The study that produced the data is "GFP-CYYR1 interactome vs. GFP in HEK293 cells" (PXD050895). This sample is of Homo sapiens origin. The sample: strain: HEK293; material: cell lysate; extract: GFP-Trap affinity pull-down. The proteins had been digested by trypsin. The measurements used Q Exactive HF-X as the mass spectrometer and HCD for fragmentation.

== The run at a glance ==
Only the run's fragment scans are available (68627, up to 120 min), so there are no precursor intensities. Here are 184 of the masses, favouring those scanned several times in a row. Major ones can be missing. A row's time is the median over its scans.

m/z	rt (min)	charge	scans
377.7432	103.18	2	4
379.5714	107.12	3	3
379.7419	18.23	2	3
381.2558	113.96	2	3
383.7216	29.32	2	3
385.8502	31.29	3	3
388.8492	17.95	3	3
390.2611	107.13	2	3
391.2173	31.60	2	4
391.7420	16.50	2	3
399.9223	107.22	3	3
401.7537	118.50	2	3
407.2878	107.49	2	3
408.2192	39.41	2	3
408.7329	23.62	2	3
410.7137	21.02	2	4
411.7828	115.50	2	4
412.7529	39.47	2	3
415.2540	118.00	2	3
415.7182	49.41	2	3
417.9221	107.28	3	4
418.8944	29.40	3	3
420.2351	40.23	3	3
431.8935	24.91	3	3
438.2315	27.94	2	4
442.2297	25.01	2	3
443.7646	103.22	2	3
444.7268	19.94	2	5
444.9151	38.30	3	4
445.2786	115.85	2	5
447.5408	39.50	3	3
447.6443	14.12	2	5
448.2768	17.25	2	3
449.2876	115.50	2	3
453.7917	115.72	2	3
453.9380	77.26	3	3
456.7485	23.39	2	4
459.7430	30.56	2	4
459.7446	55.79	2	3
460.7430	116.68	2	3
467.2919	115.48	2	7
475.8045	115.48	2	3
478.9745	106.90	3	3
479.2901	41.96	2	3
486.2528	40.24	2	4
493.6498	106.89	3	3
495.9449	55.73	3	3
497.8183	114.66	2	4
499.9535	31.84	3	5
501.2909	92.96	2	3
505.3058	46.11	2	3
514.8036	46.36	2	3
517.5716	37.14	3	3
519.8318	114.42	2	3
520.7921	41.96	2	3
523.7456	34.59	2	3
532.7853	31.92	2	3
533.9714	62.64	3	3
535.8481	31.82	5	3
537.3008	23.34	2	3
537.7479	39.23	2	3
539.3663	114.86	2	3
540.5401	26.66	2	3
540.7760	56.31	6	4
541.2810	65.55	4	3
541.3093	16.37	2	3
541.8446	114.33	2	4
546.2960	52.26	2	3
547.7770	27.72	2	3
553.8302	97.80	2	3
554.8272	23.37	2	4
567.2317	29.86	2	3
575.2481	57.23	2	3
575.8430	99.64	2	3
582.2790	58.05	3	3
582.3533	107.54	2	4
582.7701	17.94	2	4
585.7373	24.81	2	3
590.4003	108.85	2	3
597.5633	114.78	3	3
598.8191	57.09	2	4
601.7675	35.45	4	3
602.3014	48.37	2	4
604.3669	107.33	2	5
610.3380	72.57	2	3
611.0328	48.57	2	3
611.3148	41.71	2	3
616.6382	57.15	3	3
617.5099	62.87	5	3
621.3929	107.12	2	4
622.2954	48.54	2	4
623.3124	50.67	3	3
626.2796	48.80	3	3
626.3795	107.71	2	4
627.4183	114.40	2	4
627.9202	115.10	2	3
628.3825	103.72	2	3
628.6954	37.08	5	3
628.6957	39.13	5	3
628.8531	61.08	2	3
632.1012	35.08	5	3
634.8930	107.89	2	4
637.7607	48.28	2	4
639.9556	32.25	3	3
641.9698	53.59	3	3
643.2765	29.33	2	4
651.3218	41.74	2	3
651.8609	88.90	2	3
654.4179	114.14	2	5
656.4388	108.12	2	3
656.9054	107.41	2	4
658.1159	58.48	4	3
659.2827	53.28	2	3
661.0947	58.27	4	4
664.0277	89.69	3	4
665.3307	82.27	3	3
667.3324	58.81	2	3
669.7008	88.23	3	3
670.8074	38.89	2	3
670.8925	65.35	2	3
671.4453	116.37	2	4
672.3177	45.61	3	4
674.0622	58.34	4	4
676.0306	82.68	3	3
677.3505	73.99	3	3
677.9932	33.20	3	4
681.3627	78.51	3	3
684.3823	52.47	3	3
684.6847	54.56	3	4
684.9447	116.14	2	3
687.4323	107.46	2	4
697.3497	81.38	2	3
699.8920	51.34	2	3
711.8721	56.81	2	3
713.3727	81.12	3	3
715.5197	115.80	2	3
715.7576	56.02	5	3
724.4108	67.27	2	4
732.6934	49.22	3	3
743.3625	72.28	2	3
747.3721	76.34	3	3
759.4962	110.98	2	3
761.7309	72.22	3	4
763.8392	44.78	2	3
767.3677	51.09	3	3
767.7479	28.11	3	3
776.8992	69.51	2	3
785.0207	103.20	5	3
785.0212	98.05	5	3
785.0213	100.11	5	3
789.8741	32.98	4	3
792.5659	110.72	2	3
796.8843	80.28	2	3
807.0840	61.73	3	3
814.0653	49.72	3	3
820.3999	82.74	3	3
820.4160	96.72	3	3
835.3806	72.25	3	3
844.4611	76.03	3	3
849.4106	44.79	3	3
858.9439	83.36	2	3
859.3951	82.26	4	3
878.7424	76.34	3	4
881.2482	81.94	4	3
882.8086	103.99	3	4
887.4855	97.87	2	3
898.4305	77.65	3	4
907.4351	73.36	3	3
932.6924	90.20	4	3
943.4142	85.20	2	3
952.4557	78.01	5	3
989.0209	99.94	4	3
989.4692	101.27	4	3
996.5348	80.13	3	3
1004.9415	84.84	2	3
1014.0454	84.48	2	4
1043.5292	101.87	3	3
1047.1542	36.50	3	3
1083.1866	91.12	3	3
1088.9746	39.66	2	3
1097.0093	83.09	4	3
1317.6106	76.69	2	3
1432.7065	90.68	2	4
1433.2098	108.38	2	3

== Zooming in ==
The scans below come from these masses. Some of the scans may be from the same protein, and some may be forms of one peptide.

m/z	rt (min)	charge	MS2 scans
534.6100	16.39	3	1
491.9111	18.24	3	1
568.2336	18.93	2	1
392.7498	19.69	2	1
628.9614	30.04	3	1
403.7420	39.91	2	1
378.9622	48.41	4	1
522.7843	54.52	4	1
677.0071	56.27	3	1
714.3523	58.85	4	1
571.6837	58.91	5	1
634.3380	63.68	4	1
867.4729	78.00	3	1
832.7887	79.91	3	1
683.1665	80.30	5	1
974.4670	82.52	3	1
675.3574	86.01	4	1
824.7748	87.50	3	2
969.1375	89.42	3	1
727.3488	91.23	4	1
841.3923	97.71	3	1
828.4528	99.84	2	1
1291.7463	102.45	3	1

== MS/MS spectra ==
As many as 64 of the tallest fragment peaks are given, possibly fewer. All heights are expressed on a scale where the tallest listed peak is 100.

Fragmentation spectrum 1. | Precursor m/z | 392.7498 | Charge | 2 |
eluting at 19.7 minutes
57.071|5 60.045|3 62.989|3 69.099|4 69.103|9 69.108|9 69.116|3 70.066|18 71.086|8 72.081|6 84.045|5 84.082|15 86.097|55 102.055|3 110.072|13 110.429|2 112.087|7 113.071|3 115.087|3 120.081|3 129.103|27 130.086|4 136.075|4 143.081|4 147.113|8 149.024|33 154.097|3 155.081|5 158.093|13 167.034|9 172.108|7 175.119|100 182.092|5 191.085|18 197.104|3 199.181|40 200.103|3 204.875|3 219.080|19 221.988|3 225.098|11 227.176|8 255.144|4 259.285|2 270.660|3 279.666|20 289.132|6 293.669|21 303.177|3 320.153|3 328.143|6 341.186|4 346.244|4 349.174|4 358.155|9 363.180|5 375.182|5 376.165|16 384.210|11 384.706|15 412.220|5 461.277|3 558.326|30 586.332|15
Peaks accounted for:
y1 +K: 147.113
y3 +KA: 346.244
y4 +D: 461.277
y5 +P: 558.326
y5^2+: 279.666
b2 +LL: 227.176
y1-18: 129.103
y1-17: 130.086
y5-18^2+: 270.660
a2: 199.181
int PDKA: 412.220
P immonium: 70.066
K-17 immonium: 84.082
L/I immonium: 86.097
Peptide call: LLPDKAK
Match confidence: moderate, 75%
Alternatives: something else, very low, 25%

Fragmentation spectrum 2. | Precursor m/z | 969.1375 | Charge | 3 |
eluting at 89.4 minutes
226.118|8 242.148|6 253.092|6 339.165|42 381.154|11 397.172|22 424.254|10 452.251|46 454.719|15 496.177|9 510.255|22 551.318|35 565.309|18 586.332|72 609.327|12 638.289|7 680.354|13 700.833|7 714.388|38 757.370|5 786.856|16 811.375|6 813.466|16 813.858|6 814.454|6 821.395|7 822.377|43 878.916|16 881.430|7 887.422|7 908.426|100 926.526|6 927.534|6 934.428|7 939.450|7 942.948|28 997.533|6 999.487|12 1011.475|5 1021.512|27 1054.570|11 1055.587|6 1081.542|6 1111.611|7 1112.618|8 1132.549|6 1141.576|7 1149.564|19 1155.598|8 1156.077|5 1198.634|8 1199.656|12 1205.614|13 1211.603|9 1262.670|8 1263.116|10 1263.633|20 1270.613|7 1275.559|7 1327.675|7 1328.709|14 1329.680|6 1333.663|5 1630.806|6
Peaks accounted for:
y4: 565.309
y6 +MD: 811.375
y7 +P: 908.426
y7^2+: 454.719
y8 +L: 1021.512
y9 +Q: 1149.564
y10 +L: 1262.670
y14: 1630.806
y18^2+: 1081.542
y20^2+ +TF: 1205.614
y21^2+ +D: 1263.116
b3 +DQH: 381.154
b4 +D: 496.177
b10: 1275.559
b10^2+: 638.289
b13^2+ +PAE: 786.856
b14^2+ +A: 822.377
b15^2+ +L: 878.916
b16^2+ +Q: 942.948
b17^2+ +L: 999.487
y9-17: 1132.549
b14-17^2+: 813.858
b16-17^2+: 934.428
int LQ: 242.148
int HD: 253.092
Peptide call: DQHDTFFLRDPAEALQLPMDYVQR
Match confidence: high, 90%

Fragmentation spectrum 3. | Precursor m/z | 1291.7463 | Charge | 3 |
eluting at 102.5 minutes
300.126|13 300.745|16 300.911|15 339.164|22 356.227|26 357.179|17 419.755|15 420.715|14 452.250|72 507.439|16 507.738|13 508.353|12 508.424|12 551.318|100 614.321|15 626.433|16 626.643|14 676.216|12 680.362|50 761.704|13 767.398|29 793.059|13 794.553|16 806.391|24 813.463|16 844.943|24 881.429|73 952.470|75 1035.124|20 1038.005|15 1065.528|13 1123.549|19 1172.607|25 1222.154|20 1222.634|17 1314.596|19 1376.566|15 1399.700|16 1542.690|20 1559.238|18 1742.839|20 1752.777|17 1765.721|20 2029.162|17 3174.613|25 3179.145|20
Peaks accounted for: no ion series assigned
Peptide call: unidentified

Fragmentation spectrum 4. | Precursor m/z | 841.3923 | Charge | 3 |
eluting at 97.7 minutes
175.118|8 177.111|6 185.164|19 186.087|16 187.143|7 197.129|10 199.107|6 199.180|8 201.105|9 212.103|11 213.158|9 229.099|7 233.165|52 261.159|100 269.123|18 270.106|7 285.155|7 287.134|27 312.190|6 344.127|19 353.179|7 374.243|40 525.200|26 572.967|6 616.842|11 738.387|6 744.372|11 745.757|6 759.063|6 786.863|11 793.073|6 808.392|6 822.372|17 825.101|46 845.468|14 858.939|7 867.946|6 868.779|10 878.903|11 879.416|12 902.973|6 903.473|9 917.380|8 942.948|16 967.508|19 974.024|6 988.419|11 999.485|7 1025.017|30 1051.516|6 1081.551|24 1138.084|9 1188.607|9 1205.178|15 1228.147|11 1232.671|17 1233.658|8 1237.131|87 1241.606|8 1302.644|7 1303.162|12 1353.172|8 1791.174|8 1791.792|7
Compared with scan 2, this peptide measures about 383.24 Da lighter. Recurring here: scan 2's b13^2+, b14^2+, b15^2+, b16^2+ and b17^2+. Moved by the same mass: that scan's y7 to 525.200 (y4 here), y10 to 879.416 (y7 here).
Peaks accounted for:
y4: 525.200
y7 +LQL: 879.416
b13^2+: 786.863
b14^2+ +A: 822.372
b15^2+ +L: 878.903
b16^2+ +Q: 942.948
b17^2+ +L: 999.485
Peptide call: DQHDTFFLRDPAEALQLPMDY
Match confidence: moderate, 80%
Alternatives: something else, very low, 20%

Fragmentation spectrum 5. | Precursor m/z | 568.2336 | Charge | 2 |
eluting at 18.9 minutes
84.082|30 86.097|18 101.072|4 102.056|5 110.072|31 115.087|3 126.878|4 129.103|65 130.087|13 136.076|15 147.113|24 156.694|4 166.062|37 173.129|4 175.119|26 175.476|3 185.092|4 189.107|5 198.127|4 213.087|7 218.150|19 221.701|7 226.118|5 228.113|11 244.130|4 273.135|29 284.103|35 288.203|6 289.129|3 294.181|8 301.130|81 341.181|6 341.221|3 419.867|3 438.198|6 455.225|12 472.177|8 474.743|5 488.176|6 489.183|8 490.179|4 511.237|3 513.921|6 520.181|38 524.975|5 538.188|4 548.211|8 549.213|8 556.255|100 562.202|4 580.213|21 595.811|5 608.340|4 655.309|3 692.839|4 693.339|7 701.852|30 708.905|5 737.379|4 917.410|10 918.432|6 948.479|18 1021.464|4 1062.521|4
Peaks accounted for: no ion series assigned
Peptide call: no peptide assigned

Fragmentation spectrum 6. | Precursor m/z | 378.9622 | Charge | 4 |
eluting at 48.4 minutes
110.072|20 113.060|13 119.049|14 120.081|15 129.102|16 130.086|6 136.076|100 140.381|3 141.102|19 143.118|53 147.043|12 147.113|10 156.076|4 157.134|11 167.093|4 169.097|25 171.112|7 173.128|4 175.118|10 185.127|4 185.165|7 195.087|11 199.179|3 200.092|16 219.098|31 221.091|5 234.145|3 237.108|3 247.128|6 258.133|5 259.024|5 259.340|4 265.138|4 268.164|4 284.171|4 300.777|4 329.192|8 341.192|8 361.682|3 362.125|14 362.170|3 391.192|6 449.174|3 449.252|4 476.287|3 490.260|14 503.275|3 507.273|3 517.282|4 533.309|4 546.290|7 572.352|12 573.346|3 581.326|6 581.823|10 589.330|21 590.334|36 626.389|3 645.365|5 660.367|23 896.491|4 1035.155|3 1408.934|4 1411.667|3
Peaks accounted for:
y1 +K: 147.113
y2 +H: 284.171
y3 +G: 341.192
y8^2+: 476.287
y9^2+ +N: 533.309
y10^2+ +N: 590.334
b2 +YG: 221.091
y1-18: 129.102
y1-17: 130.086
y10-18^2+: 581.326
y10-17^2+: 581.823
H immonium: 110.072
Y immonium: 136.076
Peptide call: YGINNIRELVGHK
Match confidence: very high, 99%

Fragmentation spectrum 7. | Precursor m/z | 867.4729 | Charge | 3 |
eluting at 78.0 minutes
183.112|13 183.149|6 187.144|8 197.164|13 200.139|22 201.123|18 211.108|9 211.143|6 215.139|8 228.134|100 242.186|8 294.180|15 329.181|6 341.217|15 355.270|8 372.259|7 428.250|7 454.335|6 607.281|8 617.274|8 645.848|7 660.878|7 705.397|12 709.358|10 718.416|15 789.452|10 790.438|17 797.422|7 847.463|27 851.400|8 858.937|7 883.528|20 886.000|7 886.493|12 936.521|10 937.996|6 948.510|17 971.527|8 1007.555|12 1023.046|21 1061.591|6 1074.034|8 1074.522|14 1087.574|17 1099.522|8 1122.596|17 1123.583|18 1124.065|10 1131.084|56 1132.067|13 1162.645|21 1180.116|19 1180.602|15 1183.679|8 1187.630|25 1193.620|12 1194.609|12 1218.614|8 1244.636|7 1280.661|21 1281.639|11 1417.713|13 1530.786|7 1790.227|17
Peaks accounted for:
y6: 718.416
y7 +A: 789.452
y8 +F: 936.521
y9 +A: 1007.555
y10 +D: 1122.596
y11 +A: 1193.620
y12 +S: 1280.661
y13 +H: 1417.713
y13^2+: 709.358
y14 +I: 1530.786
y20^2+: 1074.034
y21^2+ +V: 1123.583
y22^2+ +I: 1180.116
b2 +KI: 242.186
b3 +I: 355.270
b4 +V: 454.335
b9: 971.527
b11 +VI: 1183.679
b12^2+ +H: 660.878
b15^2+ +SAD: 797.422
Peptide call: KIIVDSSEVVIHSADAFAPVAYLR
Match confidence: very high, 98%
Looks chimeric with: INISEGNCPERIITLTGPTNAIFK, charge 3, m/z 867.79; its peaks: b2 228.134, y2 294.180, b3 341.217, b4 428.250, y7 790.438, y8 847.463, y9 948.510, y10 1061.591, y11 1162.645

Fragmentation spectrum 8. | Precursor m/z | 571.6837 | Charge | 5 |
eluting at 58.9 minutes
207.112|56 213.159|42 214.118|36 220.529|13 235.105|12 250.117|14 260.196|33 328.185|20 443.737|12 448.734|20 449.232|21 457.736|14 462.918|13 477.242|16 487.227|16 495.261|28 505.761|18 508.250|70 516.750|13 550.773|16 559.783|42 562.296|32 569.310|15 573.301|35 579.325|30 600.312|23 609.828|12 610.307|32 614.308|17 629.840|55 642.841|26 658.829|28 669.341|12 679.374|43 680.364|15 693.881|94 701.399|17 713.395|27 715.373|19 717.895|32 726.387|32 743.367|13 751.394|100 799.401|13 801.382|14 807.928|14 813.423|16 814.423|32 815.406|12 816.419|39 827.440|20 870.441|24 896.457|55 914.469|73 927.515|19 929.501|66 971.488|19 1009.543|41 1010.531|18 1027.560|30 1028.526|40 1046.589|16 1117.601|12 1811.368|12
Peaks accounted for:
y4: 569.310
y8^2+: 495.261
y9^2+ +E: 559.783
y10^2+ +T: 610.307
b2 +AY: 235.105
y9-18^2+: 550.773
a2: 207.112
Peptide call: AYGNLGNTHYLLGNFTEATTFHKER
Match confidence: low, 60%
Alternatives: something else, low, 40%

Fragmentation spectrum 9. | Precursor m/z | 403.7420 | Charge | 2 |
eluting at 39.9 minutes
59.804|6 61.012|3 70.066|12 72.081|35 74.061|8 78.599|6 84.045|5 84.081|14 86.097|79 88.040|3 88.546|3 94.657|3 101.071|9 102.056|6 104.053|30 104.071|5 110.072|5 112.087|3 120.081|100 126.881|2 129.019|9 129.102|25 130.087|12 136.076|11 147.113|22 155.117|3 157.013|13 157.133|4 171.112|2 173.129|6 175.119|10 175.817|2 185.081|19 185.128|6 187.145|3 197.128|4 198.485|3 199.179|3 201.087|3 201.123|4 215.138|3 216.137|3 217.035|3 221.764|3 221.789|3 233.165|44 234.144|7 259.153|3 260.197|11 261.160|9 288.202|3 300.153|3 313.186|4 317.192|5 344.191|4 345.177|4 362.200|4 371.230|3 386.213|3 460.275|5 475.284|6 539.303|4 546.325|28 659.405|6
Peaks accounted for:
y1 +K: 147.113
y2 +S: 234.144
y3 +Q: 362.200
y4 +L: 475.284
y5 +A: 546.325
y6 +L: 659.405
b2 +FL: 261.160
y1-18: 129.102
y1-17: 130.087
y2-18: 216.137
y3-18: 344.191
y3-17: 345.177
a2: 233.165
int LA-28: 157.133
int LA: 185.128
int ALQ: 313.186
Q-17 immonium: 84.045
K-17 immonium: 84.081
L/I immonium: 86.097
Q immonium: 101.071
F immonium: 120.081
Peptide call: FLALQSK
Match confidence: very high, 99%

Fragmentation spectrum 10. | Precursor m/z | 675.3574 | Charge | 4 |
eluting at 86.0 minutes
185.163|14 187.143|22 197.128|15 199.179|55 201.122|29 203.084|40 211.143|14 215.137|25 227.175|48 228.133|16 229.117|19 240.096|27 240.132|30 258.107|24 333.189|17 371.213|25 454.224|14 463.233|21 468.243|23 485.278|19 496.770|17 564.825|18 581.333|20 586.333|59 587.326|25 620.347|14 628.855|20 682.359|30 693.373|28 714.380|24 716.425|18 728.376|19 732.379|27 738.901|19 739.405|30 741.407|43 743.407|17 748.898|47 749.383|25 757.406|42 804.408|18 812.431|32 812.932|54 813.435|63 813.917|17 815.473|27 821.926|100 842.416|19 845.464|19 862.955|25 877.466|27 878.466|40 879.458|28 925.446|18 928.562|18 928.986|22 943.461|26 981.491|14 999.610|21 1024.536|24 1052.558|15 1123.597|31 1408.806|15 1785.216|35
Peaks accounted for:
y2 +WK: 333.189
y5 +NRL: 716.425
y6 +V: 815.473
y7 +L: 928.562
y8 +A: 999.610
y9^2+ +E: 564.825
y10^2+ +Q: 628.855
y11^2+ +E: 693.373
y12^2+ +Q: 757.406
y13^2+ +E: 821.926
y14^2+ +L: 878.466
y15^2+ +T: 928.986
b6: 728.376
b7 +N: 842.416
b8 +T: 943.461
y10-17^2+: 620.347
y12-17^2+: 748.898
y13-18^2+: 812.932
b2-18: 240.132
b4-18: 468.243
b5-18: 581.333
b8-18: 925.446
b8-18^2+: 463.233
y13-18^2+ iso1: 813.435
Peptide call: EKIDLENTLEQEQEALVNRLWK
Match confidence: very high, 99%

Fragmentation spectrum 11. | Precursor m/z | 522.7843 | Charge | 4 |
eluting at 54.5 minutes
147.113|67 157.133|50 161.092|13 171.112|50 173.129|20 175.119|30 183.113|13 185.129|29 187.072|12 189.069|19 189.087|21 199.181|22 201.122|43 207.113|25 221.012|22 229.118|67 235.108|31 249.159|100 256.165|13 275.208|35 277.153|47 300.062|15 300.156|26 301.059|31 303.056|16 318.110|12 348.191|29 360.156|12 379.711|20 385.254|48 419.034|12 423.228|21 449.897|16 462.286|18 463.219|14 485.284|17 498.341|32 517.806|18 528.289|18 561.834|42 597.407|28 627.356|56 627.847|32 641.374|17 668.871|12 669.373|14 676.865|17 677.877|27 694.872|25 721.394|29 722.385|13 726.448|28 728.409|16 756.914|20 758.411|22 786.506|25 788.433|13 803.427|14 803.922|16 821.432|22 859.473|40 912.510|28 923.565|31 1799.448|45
Peaks accounted for: no ion series assigned
Peptide call: none found
A peptide near this m/z would explain some peaks: MGEEVIPLR, charge 2, m/z 522.28; its peaks: y1 175.119, b2 189.069, b3 318.110, y3 385.254, y4 498.341, y5 597.407, y6 726.448, y8 912.510

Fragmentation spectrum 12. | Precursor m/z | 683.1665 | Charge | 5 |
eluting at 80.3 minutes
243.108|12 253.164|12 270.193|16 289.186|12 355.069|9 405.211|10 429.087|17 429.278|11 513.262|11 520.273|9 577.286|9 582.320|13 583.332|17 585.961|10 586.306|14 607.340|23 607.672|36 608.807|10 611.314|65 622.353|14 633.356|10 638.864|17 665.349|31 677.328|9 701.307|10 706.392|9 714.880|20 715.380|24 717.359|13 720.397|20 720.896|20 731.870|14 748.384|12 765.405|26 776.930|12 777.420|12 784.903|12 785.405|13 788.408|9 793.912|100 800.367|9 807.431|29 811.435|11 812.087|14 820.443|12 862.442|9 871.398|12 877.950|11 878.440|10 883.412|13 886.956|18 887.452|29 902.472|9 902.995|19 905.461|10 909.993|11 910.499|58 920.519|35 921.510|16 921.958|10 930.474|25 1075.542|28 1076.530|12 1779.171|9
Peaks accounted for:
y3 +AAK: 289.186
y6 +YAV: 622.353
y11^2+: 608.807
y12^2+ +L: 665.349
y13^2+ +V: 714.880
y14^2+ +T: 765.405
y15^2+ +G: 793.912
y16^2+ +W: 886.956
y17^2+ +S: 930.474
b2 +LR: 270.193
b5 +PED: 611.314
b7 +PV: 807.431
b8 +L: 920.519
b10^2+ +KD: 582.320
b11^2+ +L: 638.864
b12^2+ +Y: 720.397
b13^2+ +L: 776.930
b14^2+ +S: 820.443
y15-18^2+: 784.903
y15-17^2+: 785.405
y16-18^2+: 877.950
y16-17^2+: 878.440
y17-17^2+: 921.958
b2-17: 253.164
int YAVA: 405.211
int KDLY: 520.273
y13^2+ iso1: 715.380
b12^2+ iso1: 720.896
y16^2+ iso1: 887.452
Peptide call: LRPEDPVLKDLYLSWGTVLERDGHYAVAAK
Match confidence: very high, 99%

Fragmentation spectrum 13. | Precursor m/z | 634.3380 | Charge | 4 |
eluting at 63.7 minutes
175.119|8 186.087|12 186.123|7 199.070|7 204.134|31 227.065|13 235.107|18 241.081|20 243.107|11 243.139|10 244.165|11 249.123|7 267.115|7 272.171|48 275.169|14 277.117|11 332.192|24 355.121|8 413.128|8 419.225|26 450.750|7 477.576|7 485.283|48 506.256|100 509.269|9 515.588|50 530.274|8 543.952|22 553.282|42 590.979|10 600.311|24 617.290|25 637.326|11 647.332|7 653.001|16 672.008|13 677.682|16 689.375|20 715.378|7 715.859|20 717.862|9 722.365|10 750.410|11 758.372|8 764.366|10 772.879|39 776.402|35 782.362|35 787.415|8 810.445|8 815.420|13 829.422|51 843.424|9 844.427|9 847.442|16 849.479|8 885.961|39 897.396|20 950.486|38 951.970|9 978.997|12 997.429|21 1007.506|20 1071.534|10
Peaks accounted for:
y4: 509.269
y5 +Q: 637.326
y6 +L: 750.410
y7 +V: 849.479
b5: 600.311
b7 +PI: 810.445
b12^2+: 722.365
b14^2+ +LE: 843.424
Peptide call: NRETVPIKDNFELEVLQAQYK
Match confidence: high, 90%
Looks chimeric with: MRLEKEIETYHNLLEGGQEDFESSGAGK, charge 5, m/z 634.30; its peaks: y2 204.134, y3 275.169, y4 332.192, y5 419.225, y6 506.256, b4 530.274, y8 782.362, b6 787.415, y9 897.396

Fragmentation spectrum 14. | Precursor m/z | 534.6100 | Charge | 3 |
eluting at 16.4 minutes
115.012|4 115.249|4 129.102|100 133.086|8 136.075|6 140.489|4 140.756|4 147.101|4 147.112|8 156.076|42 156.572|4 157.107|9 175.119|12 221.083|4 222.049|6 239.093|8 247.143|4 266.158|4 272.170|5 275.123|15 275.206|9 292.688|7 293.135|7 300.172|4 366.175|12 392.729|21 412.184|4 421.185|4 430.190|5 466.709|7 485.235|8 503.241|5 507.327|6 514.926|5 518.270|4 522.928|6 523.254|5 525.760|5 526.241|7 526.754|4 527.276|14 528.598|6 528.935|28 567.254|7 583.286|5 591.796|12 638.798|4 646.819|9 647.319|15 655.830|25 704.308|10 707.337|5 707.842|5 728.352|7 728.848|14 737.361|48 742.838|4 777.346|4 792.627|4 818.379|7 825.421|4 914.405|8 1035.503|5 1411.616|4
Peaks accounted for:
y1 +R: 175.119
y2 +P: 272.170
y4^2+ +RR: 292.688
y6^2+ +AE: 392.729
y9^2+ +GPD: 527.276
y10^2+ +E: 591.796
y11^2+ +Q: 655.830
y12^2+ +Y: 737.361
b7: 818.379
y1-18: 157.107
y9-18^2+: 518.270
y10-17^2+: 583.286
y11-18^2+: 646.819
y11-17^2+: 647.319
y12-18^2+: 728.352
y12-17^2+: 728.848
precursor-18^3+: 528.598
precursor-17^3+: 528.935
int QEGP: 412.184
Y immonium: 136.075
Peptide call: KYQEGPDAERRPR
Match confidence: very high, 99%

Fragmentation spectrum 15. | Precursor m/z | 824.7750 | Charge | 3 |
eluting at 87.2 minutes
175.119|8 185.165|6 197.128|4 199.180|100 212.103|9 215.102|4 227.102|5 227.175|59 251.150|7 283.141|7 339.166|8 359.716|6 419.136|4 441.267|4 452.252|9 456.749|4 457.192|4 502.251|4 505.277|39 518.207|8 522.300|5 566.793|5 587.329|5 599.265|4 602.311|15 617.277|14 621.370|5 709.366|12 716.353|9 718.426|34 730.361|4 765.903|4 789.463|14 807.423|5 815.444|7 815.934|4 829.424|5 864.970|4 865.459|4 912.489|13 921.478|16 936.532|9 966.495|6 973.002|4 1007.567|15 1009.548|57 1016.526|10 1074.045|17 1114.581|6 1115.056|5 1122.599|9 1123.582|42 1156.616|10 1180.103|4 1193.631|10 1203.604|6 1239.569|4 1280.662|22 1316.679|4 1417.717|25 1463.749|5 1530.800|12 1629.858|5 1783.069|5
Relative to scan 7, the neutral mass is about 128.09 Da lighter. The peaks in common include that scan's y11, y12, y13, y13^2+, y14, y20^2+, y21^2+ and y22^2+. Moved by the same mass: that scan's b3 to 227.175 (b2 here).
Peaks accounted for:
y1 +R: 175.119
y4 +AYL: 522.300
y5 +V: 621.370
y6 +P: 718.426
y6^2+: 359.716
y7 +A: 789.463
y8 +F: 936.532
y9 +A: 1007.567
y10 +D: 1122.599
y11 +A: 1193.631
y12 +S: 1280.662
y13 +H: 1417.717
y13^2+: 709.366
y14 +I: 1530.800
y14^2+: 765.903
y15 +V: 1629.858
y15^2+: 815.444
y16^2+ +V: 864.970
y18^2+ +SE: 973.002
y19^2+ +S: 1016.526
y20^2+ +D: 1074.045
y21^2+ +V: 1123.582
y22^2+ +I: 1180.103
b2 +II: 227.175
b4 +VD: 441.267
y4-17: 505.277
y21-18^2+: 1114.581
y21-17^2+: 1115.056
a2: 199.180
int PV: 197.128
int VD: 215.102
int IH: 251.150
Peptide call: IIVDSSEVVIHSADAFAPVAYLR
Match confidence: very high, 99%

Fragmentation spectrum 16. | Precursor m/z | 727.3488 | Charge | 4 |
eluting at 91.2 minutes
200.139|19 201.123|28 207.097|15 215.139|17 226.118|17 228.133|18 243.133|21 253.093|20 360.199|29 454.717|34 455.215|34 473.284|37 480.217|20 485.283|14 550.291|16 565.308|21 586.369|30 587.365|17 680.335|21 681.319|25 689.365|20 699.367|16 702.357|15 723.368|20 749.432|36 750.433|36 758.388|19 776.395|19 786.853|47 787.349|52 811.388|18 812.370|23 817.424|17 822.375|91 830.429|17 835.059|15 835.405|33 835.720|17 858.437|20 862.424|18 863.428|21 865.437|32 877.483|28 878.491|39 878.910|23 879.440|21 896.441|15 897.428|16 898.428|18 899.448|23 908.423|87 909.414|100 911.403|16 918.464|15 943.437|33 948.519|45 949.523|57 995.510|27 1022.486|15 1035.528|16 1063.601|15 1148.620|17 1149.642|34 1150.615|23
Peaks accounted for:
y4: 565.308
y5 +D: 680.335
y7 +PM: 908.423
y7^2+: 454.717
b13^2+: 786.853
b14^2+ +A: 822.375
b15^2+ +L: 878.910
b16^2+ +Q[Deamidated]: 943.437
b21^3+: 835.720
y7^2+ iso1: 455.215
b13^2+ iso1: 787.349
Peptide call: DQHDTFFLRDPAEALQ[Deamidated]LPMDYVQR
Match confidence: low, 40%
Alternatives: something else, low, 60%

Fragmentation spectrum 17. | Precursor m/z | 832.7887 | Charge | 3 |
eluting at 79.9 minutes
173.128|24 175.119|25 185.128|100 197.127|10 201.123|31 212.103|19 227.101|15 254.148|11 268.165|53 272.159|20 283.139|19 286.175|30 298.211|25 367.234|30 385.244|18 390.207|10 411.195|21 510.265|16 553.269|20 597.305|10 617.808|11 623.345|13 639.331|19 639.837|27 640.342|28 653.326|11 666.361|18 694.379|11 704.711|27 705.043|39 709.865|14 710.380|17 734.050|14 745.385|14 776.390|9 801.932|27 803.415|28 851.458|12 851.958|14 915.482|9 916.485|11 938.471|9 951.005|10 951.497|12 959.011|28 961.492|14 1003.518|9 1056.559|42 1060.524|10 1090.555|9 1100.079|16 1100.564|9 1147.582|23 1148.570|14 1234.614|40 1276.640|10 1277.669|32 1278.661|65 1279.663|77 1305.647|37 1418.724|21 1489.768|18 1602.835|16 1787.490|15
Peaks accounted for:
y1 +R: 175.119
y3 +NT: 390.207
y4 +Y: 553.269
y5 +L: 666.361
y6 +H: 803.415
y7 +I: 916.485
y8 +S: 1003.518
y9 +S: 1090.555
y10 +G: 1147.582
y11 +S: 1234.614
y11^2+: 617.808
y12 +A: 1305.647
y12^2+: 653.326
y13 +L: 1418.724
y13^2+: 709.865
y14 +A: 1489.768
y14^2+: 745.385
y15 +L: 1602.835
y15^2+: 801.932
y16^2+ +V: 851.458
y17^2+ +Q: 915.482
y18^2+ +A: 951.005
y20^2+ +PN: 1056.559
y21^2+ +S: 1100.079
b2 +LA: 185.128
b3 +L: 298.211
b4 +S: 385.244
b4-18: 367.234
int LS-28: 173.128
int LS: 201.123
int PN: 212.103
int ALS-18: 254.148
int ALS: 272.159
int PNA: 283.139
int PNAQ: 411.195
int PNAQV: 510.265
int PNAQVL: 623.345
y16^2+ iso1: 851.958
Peptide call: LALSPNAQVLALASGSSIHLYNTR
Match confidence: very high, 99%

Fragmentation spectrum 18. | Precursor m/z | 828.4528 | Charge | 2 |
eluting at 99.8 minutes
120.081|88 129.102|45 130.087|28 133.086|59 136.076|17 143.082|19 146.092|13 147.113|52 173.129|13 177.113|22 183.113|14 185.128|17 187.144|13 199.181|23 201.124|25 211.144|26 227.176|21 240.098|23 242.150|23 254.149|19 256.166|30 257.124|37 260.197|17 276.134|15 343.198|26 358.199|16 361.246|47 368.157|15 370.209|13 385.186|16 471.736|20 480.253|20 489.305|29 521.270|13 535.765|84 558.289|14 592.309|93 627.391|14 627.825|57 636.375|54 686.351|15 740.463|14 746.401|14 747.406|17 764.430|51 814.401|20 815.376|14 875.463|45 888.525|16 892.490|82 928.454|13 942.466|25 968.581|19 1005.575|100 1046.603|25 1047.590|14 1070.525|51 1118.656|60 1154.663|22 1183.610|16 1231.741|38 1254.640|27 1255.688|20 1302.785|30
Peaks accounted for:
y3 +PLE: 358.199
y5 +RL: 627.391
y6 +L: 740.463
y8 +DL: 968.581
y9 +W: 1154.663
y10 +T: 1255.688
b2 +LS: 201.124
b2-18: 183.113
b3-18: 254.149
a2: 173.129
Peptide call: LSAETWDLLRLPLE
Match confidence: high, 90%

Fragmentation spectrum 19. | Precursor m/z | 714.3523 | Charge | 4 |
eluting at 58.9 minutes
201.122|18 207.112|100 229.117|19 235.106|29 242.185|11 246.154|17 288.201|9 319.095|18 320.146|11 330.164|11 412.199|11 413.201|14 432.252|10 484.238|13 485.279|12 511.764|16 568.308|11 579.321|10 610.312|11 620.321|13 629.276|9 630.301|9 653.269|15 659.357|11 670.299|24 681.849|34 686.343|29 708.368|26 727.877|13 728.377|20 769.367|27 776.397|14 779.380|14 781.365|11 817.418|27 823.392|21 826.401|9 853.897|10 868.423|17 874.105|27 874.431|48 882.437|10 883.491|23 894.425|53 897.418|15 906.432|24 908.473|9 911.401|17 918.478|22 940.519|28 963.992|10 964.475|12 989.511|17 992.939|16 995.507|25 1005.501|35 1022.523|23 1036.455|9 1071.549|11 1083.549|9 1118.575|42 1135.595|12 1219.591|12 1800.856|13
Peaks accounted for:
y3 +KER: 432.252
y6 +TFH: 817.418
y7 +T: 918.478
y8 +A: 989.511
y9 +E: 1118.575
y10 +T: 1219.591
y10^2+: 610.312
y13^2+ +GNF: 769.367
y15^2+ +LL: 882.437
y16^2+ +Y: 963.992
y20^3+: 779.380
y23^3+ +GNL: 874.105
b2 +AY: 235.106
b9-17: 911.401
a2: 207.112
Peptide call: AYGNLGNTHYLLGNFTEATTFHKER
Match confidence: high, 90%

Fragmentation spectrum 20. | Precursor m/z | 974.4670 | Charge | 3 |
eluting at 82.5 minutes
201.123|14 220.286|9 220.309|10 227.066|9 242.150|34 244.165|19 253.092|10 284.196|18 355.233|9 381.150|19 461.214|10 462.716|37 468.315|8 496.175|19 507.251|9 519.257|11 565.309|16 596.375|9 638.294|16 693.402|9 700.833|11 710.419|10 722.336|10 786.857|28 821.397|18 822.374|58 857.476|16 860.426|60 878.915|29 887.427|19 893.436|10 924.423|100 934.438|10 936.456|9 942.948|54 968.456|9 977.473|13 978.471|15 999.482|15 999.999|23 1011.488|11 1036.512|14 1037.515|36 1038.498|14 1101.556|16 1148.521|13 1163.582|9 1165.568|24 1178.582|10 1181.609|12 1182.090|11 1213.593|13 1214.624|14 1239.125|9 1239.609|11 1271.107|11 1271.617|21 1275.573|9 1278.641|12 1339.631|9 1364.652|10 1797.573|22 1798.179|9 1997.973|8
Relative to scan 2, this peptide measures about 15.99 Da heavier. Shared peaks include that scan's b10, b10^2+, b13^2+, b14^2+, b15^2+, b16^2+, b17^2+ and y4. Moved by the same mass, divided by the ion's charge: that scan's y7 to 924.423, y7^2+ to 462.716, y8 to 1037.515, y9 to 1165.568, y10 to 1278.641.
Peaks accounted for:
y4: 565.309
y7 +PM[Oxidation]D: 924.423
y7^2+: 462.716
y8 +L: 1037.515
y8^2+: 519.257
y9 +Q: 1165.568
y10 +L: 1278.641
y20^2+: 1213.593
y21^2+ +D: 1271.107
y22^3+ +H: 893.436
b3 +DQH: 381.150
b4 +D: 496.175
b10: 1275.573
b10^2+: 638.294
b12^2+ +PA: 722.336
b13^2+ +E: 786.857
b14^2+ +A: 822.374
b15^2+ +L: 878.915
b16^2+ +Q: 942.948
b17 +L: 1997.973
b17^2+: 999.482
y7-64: 860.426
y20-64^2+: 1181.609
y21-64^2+: 1239.125
b2-17: 227.066
b16-17^2+: 934.438
precursor-18^3+: 968.456
int LQ: 242.150
int HD: 253.092
int LQL: 355.233
y21^2+ iso1: 1271.617
Peptide call: DQHDTFFLRDPAEALQLPM[Oxidation]DYVQR
Match confidence: high, 90%

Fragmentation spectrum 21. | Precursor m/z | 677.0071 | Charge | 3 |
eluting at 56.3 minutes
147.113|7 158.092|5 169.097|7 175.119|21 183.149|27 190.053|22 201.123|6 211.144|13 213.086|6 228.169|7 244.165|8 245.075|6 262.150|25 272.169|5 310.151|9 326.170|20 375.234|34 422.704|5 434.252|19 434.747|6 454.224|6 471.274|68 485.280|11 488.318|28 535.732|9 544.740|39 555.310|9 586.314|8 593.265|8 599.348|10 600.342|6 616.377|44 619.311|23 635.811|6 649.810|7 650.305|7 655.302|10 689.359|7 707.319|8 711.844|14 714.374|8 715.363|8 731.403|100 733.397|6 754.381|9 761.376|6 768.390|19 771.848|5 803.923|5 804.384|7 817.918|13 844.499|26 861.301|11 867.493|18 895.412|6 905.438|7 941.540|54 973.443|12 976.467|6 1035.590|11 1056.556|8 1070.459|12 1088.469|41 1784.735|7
Peaks accounted for:
y1 +R: 175.119
y2 +S: 262.150
y3 +I: 375.234
y4 +L: 488.318
y5 +Q: 616.377
y6 +D: 731.403
y8 +PL: 941.540
y8^2+: 471.274
y9 +D: 1056.556
b2 +VK: 228.169
b5 +KDD: 586.314
b6 +E: 715.363
b7^2+ +E: 422.704
b8 +E: 973.443
b9 +D: 1088.469
b9^2+: 544.740
b10^2+ +P: 593.265
b11^2+ +L: 649.810
b12^2+ +D: 707.319
y1-17: 158.092
y5-17: 599.348
y6-17: 714.374
b2-17: 211.144
b9-18: 1070.459
b9-18^2+: 535.732
int IS: 201.123
int DP: 213.086
int DE: 245.075
int DPL: 326.170
Peptide call: VKKDDEEEDPLDQLISR
Match confidence: very high, 99%

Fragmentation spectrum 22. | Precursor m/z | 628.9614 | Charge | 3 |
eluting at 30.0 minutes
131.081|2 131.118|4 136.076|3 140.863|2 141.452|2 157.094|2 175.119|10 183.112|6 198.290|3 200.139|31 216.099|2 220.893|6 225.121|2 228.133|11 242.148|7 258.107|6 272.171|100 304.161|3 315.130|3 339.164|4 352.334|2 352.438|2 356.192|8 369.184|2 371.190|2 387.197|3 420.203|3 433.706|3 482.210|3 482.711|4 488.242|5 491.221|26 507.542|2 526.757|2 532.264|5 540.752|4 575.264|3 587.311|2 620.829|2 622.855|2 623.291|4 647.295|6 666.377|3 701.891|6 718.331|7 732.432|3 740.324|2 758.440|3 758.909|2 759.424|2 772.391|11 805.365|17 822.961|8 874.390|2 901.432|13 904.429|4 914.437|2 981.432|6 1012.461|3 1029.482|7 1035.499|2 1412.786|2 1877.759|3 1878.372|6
Peaks accounted for:
y1 +R: 175.119
y2 +E: 304.161
y4 +VE: 532.264
y5 +D: 647.295
y6 +A: 718.331
y7 +S: 805.365
y8 +V: 904.429
y15^2+: 874.390
b6^2+: 369.184
b7^2+ +E: 433.706
b8 +D: 981.432
b8^2+: 491.221
b9^2+ +V: 540.752
b8-18^2+: 482.210
b8-17^2+: 482.711
b10-18^2+: 575.264
precursor-17^3+: 623.291
Peptide call: HSRELNEDVSADVEER
Match confidence: very high, 99%
Looks chimeric with: NLQEGQVTDPR, charge 2, m/z 628.81; its peaks: b2 228.133, y2 272.171, b3 356.192, y3 387.197, y4 488.242, y5 587.311, y7 772.391, y8 901.432, y9 1029.482

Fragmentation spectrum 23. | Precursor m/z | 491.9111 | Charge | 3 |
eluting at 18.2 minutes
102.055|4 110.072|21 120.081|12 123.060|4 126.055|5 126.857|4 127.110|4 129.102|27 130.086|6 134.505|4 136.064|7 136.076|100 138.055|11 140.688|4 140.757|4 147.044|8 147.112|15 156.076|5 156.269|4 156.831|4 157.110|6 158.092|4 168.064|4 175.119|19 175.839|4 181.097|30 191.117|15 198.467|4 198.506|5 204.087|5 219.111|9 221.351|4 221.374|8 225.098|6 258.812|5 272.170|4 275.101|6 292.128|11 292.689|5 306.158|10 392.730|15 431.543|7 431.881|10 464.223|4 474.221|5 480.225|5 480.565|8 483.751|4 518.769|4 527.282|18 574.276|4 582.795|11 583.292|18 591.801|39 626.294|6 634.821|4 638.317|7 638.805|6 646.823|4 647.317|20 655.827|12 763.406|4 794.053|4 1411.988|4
Compared with scan 14, this peptide measures about 128.10 Da lighter. The peaks in common include that scan's y1, y2, y4^2+, y6^2+, y9^2+, y10^2+ and y11^2+.
Peaks accounted for:
y1 +R: 175.119
y2 +P: 272.170
y4^2+ +RR: 292.689
y6^2+ +AE: 392.730
y9^2+ +GPD: 527.282
y10^2+ +E: 591.801
y11^2+ +Q: 655.827
b2 +YQ: 292.128
y1-18: 157.110
y1-17: 158.092
y9-17^2+: 518.769
y10-18^2+: 582.795
y10-17^2+: 583.292
y11-18^2+: 646.823
y11-17^2+: 647.317
b2-17: 275.101
E immonium: 102.055
Y immonium: 136.076
Peptide call: YQEGPDAERRPR
Match confidence: very high, 99%

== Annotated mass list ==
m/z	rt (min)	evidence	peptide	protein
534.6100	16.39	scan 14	KYQEGPDAERRPR	GPSM1
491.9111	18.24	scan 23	YQEGPDAERRPR	GPSM1
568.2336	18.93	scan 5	unassigned	-
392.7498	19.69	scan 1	LLPDKAK (uncertain)	UBR7, if the peptide is right
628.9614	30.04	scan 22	HSRELNEDVSADVEER	GEMIN5
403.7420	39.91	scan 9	FLALQSK	NSMCE2
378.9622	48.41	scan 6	YGINNIRELVGHK	FARSA
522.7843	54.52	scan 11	unassigned	-
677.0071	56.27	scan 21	VKKDDEEEDPLDQLISR	COA4
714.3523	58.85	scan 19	AYGNLGNTHYLLGNFTEATTFHKER	GPSM1
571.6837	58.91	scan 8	AYGNLGNTHYLLGNFTEATTFHKER (uncertain)	GPSM1, if the peptide is right
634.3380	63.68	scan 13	NRETVPIKDNFELEVLQAQYK	ATRIP
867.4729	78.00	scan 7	KIIVDSSEVVIHSADAFAPVAYLR	DPH6
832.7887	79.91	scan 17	LALSPNAQVLALASGSSIHLYNTR	TBL2
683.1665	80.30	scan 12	LRPEDPVLKDLYLSWGTVLERDGHYAVAAK	GEMIN5
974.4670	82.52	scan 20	DQHDTFFLRDPAEALQLPM[Oxidation]DYVQR	FARSA
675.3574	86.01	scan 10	EKIDLENTLEQEQEALVNRLWK	CCDC6
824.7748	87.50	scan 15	IIVDSSEVVIHSADAFAPVAYLR	DPH6
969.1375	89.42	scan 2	DQHDTFFLRDPAEALQLPMDYVQR	FARSA
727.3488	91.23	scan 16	DQHDTFFLRDPAEALQ[Deamidated]LPMDYVQR (only a guess)	FARSA, if the peptide is right
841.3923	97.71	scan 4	DQHDTFFLRDPAEALQLPMDY (uncertain)	FARSA, if the peptide is right
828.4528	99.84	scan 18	LSAETWDLLRLPLE	GPSM1
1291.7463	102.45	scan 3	unassigned	-

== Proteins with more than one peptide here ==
- Scans 2, 6 and 20: 2 peptides of Phenylalanine--tRNA ligase alpha subunit (FARSA, Q9Y285). These scans cover residues 272-295 and 469-481 of its 508 residues. Scans 4 and 16 may belong here too.
- Scans 7 and 15: 2 peptides of Diphthine--ammonia ligase (DPH6, Q7L8W6). These scans cover residues 218-241 of its 267 residues.
- Scans 12 and 22: 2 peptides of Gem-associated protein 5 (GEMIN5, Q8TEQ6). These scans cover residues 875-890 and 1015-1044 of its 1508 residues.
- Scans 14, 18, 19 and 23: 4 peptides of G-protein-signaling modulator 1 (GPSM1, Q86YR5). These scans cover residues 211-235, 412-425 and 454-466 of its 675 residues. Scan 8 may belong here too.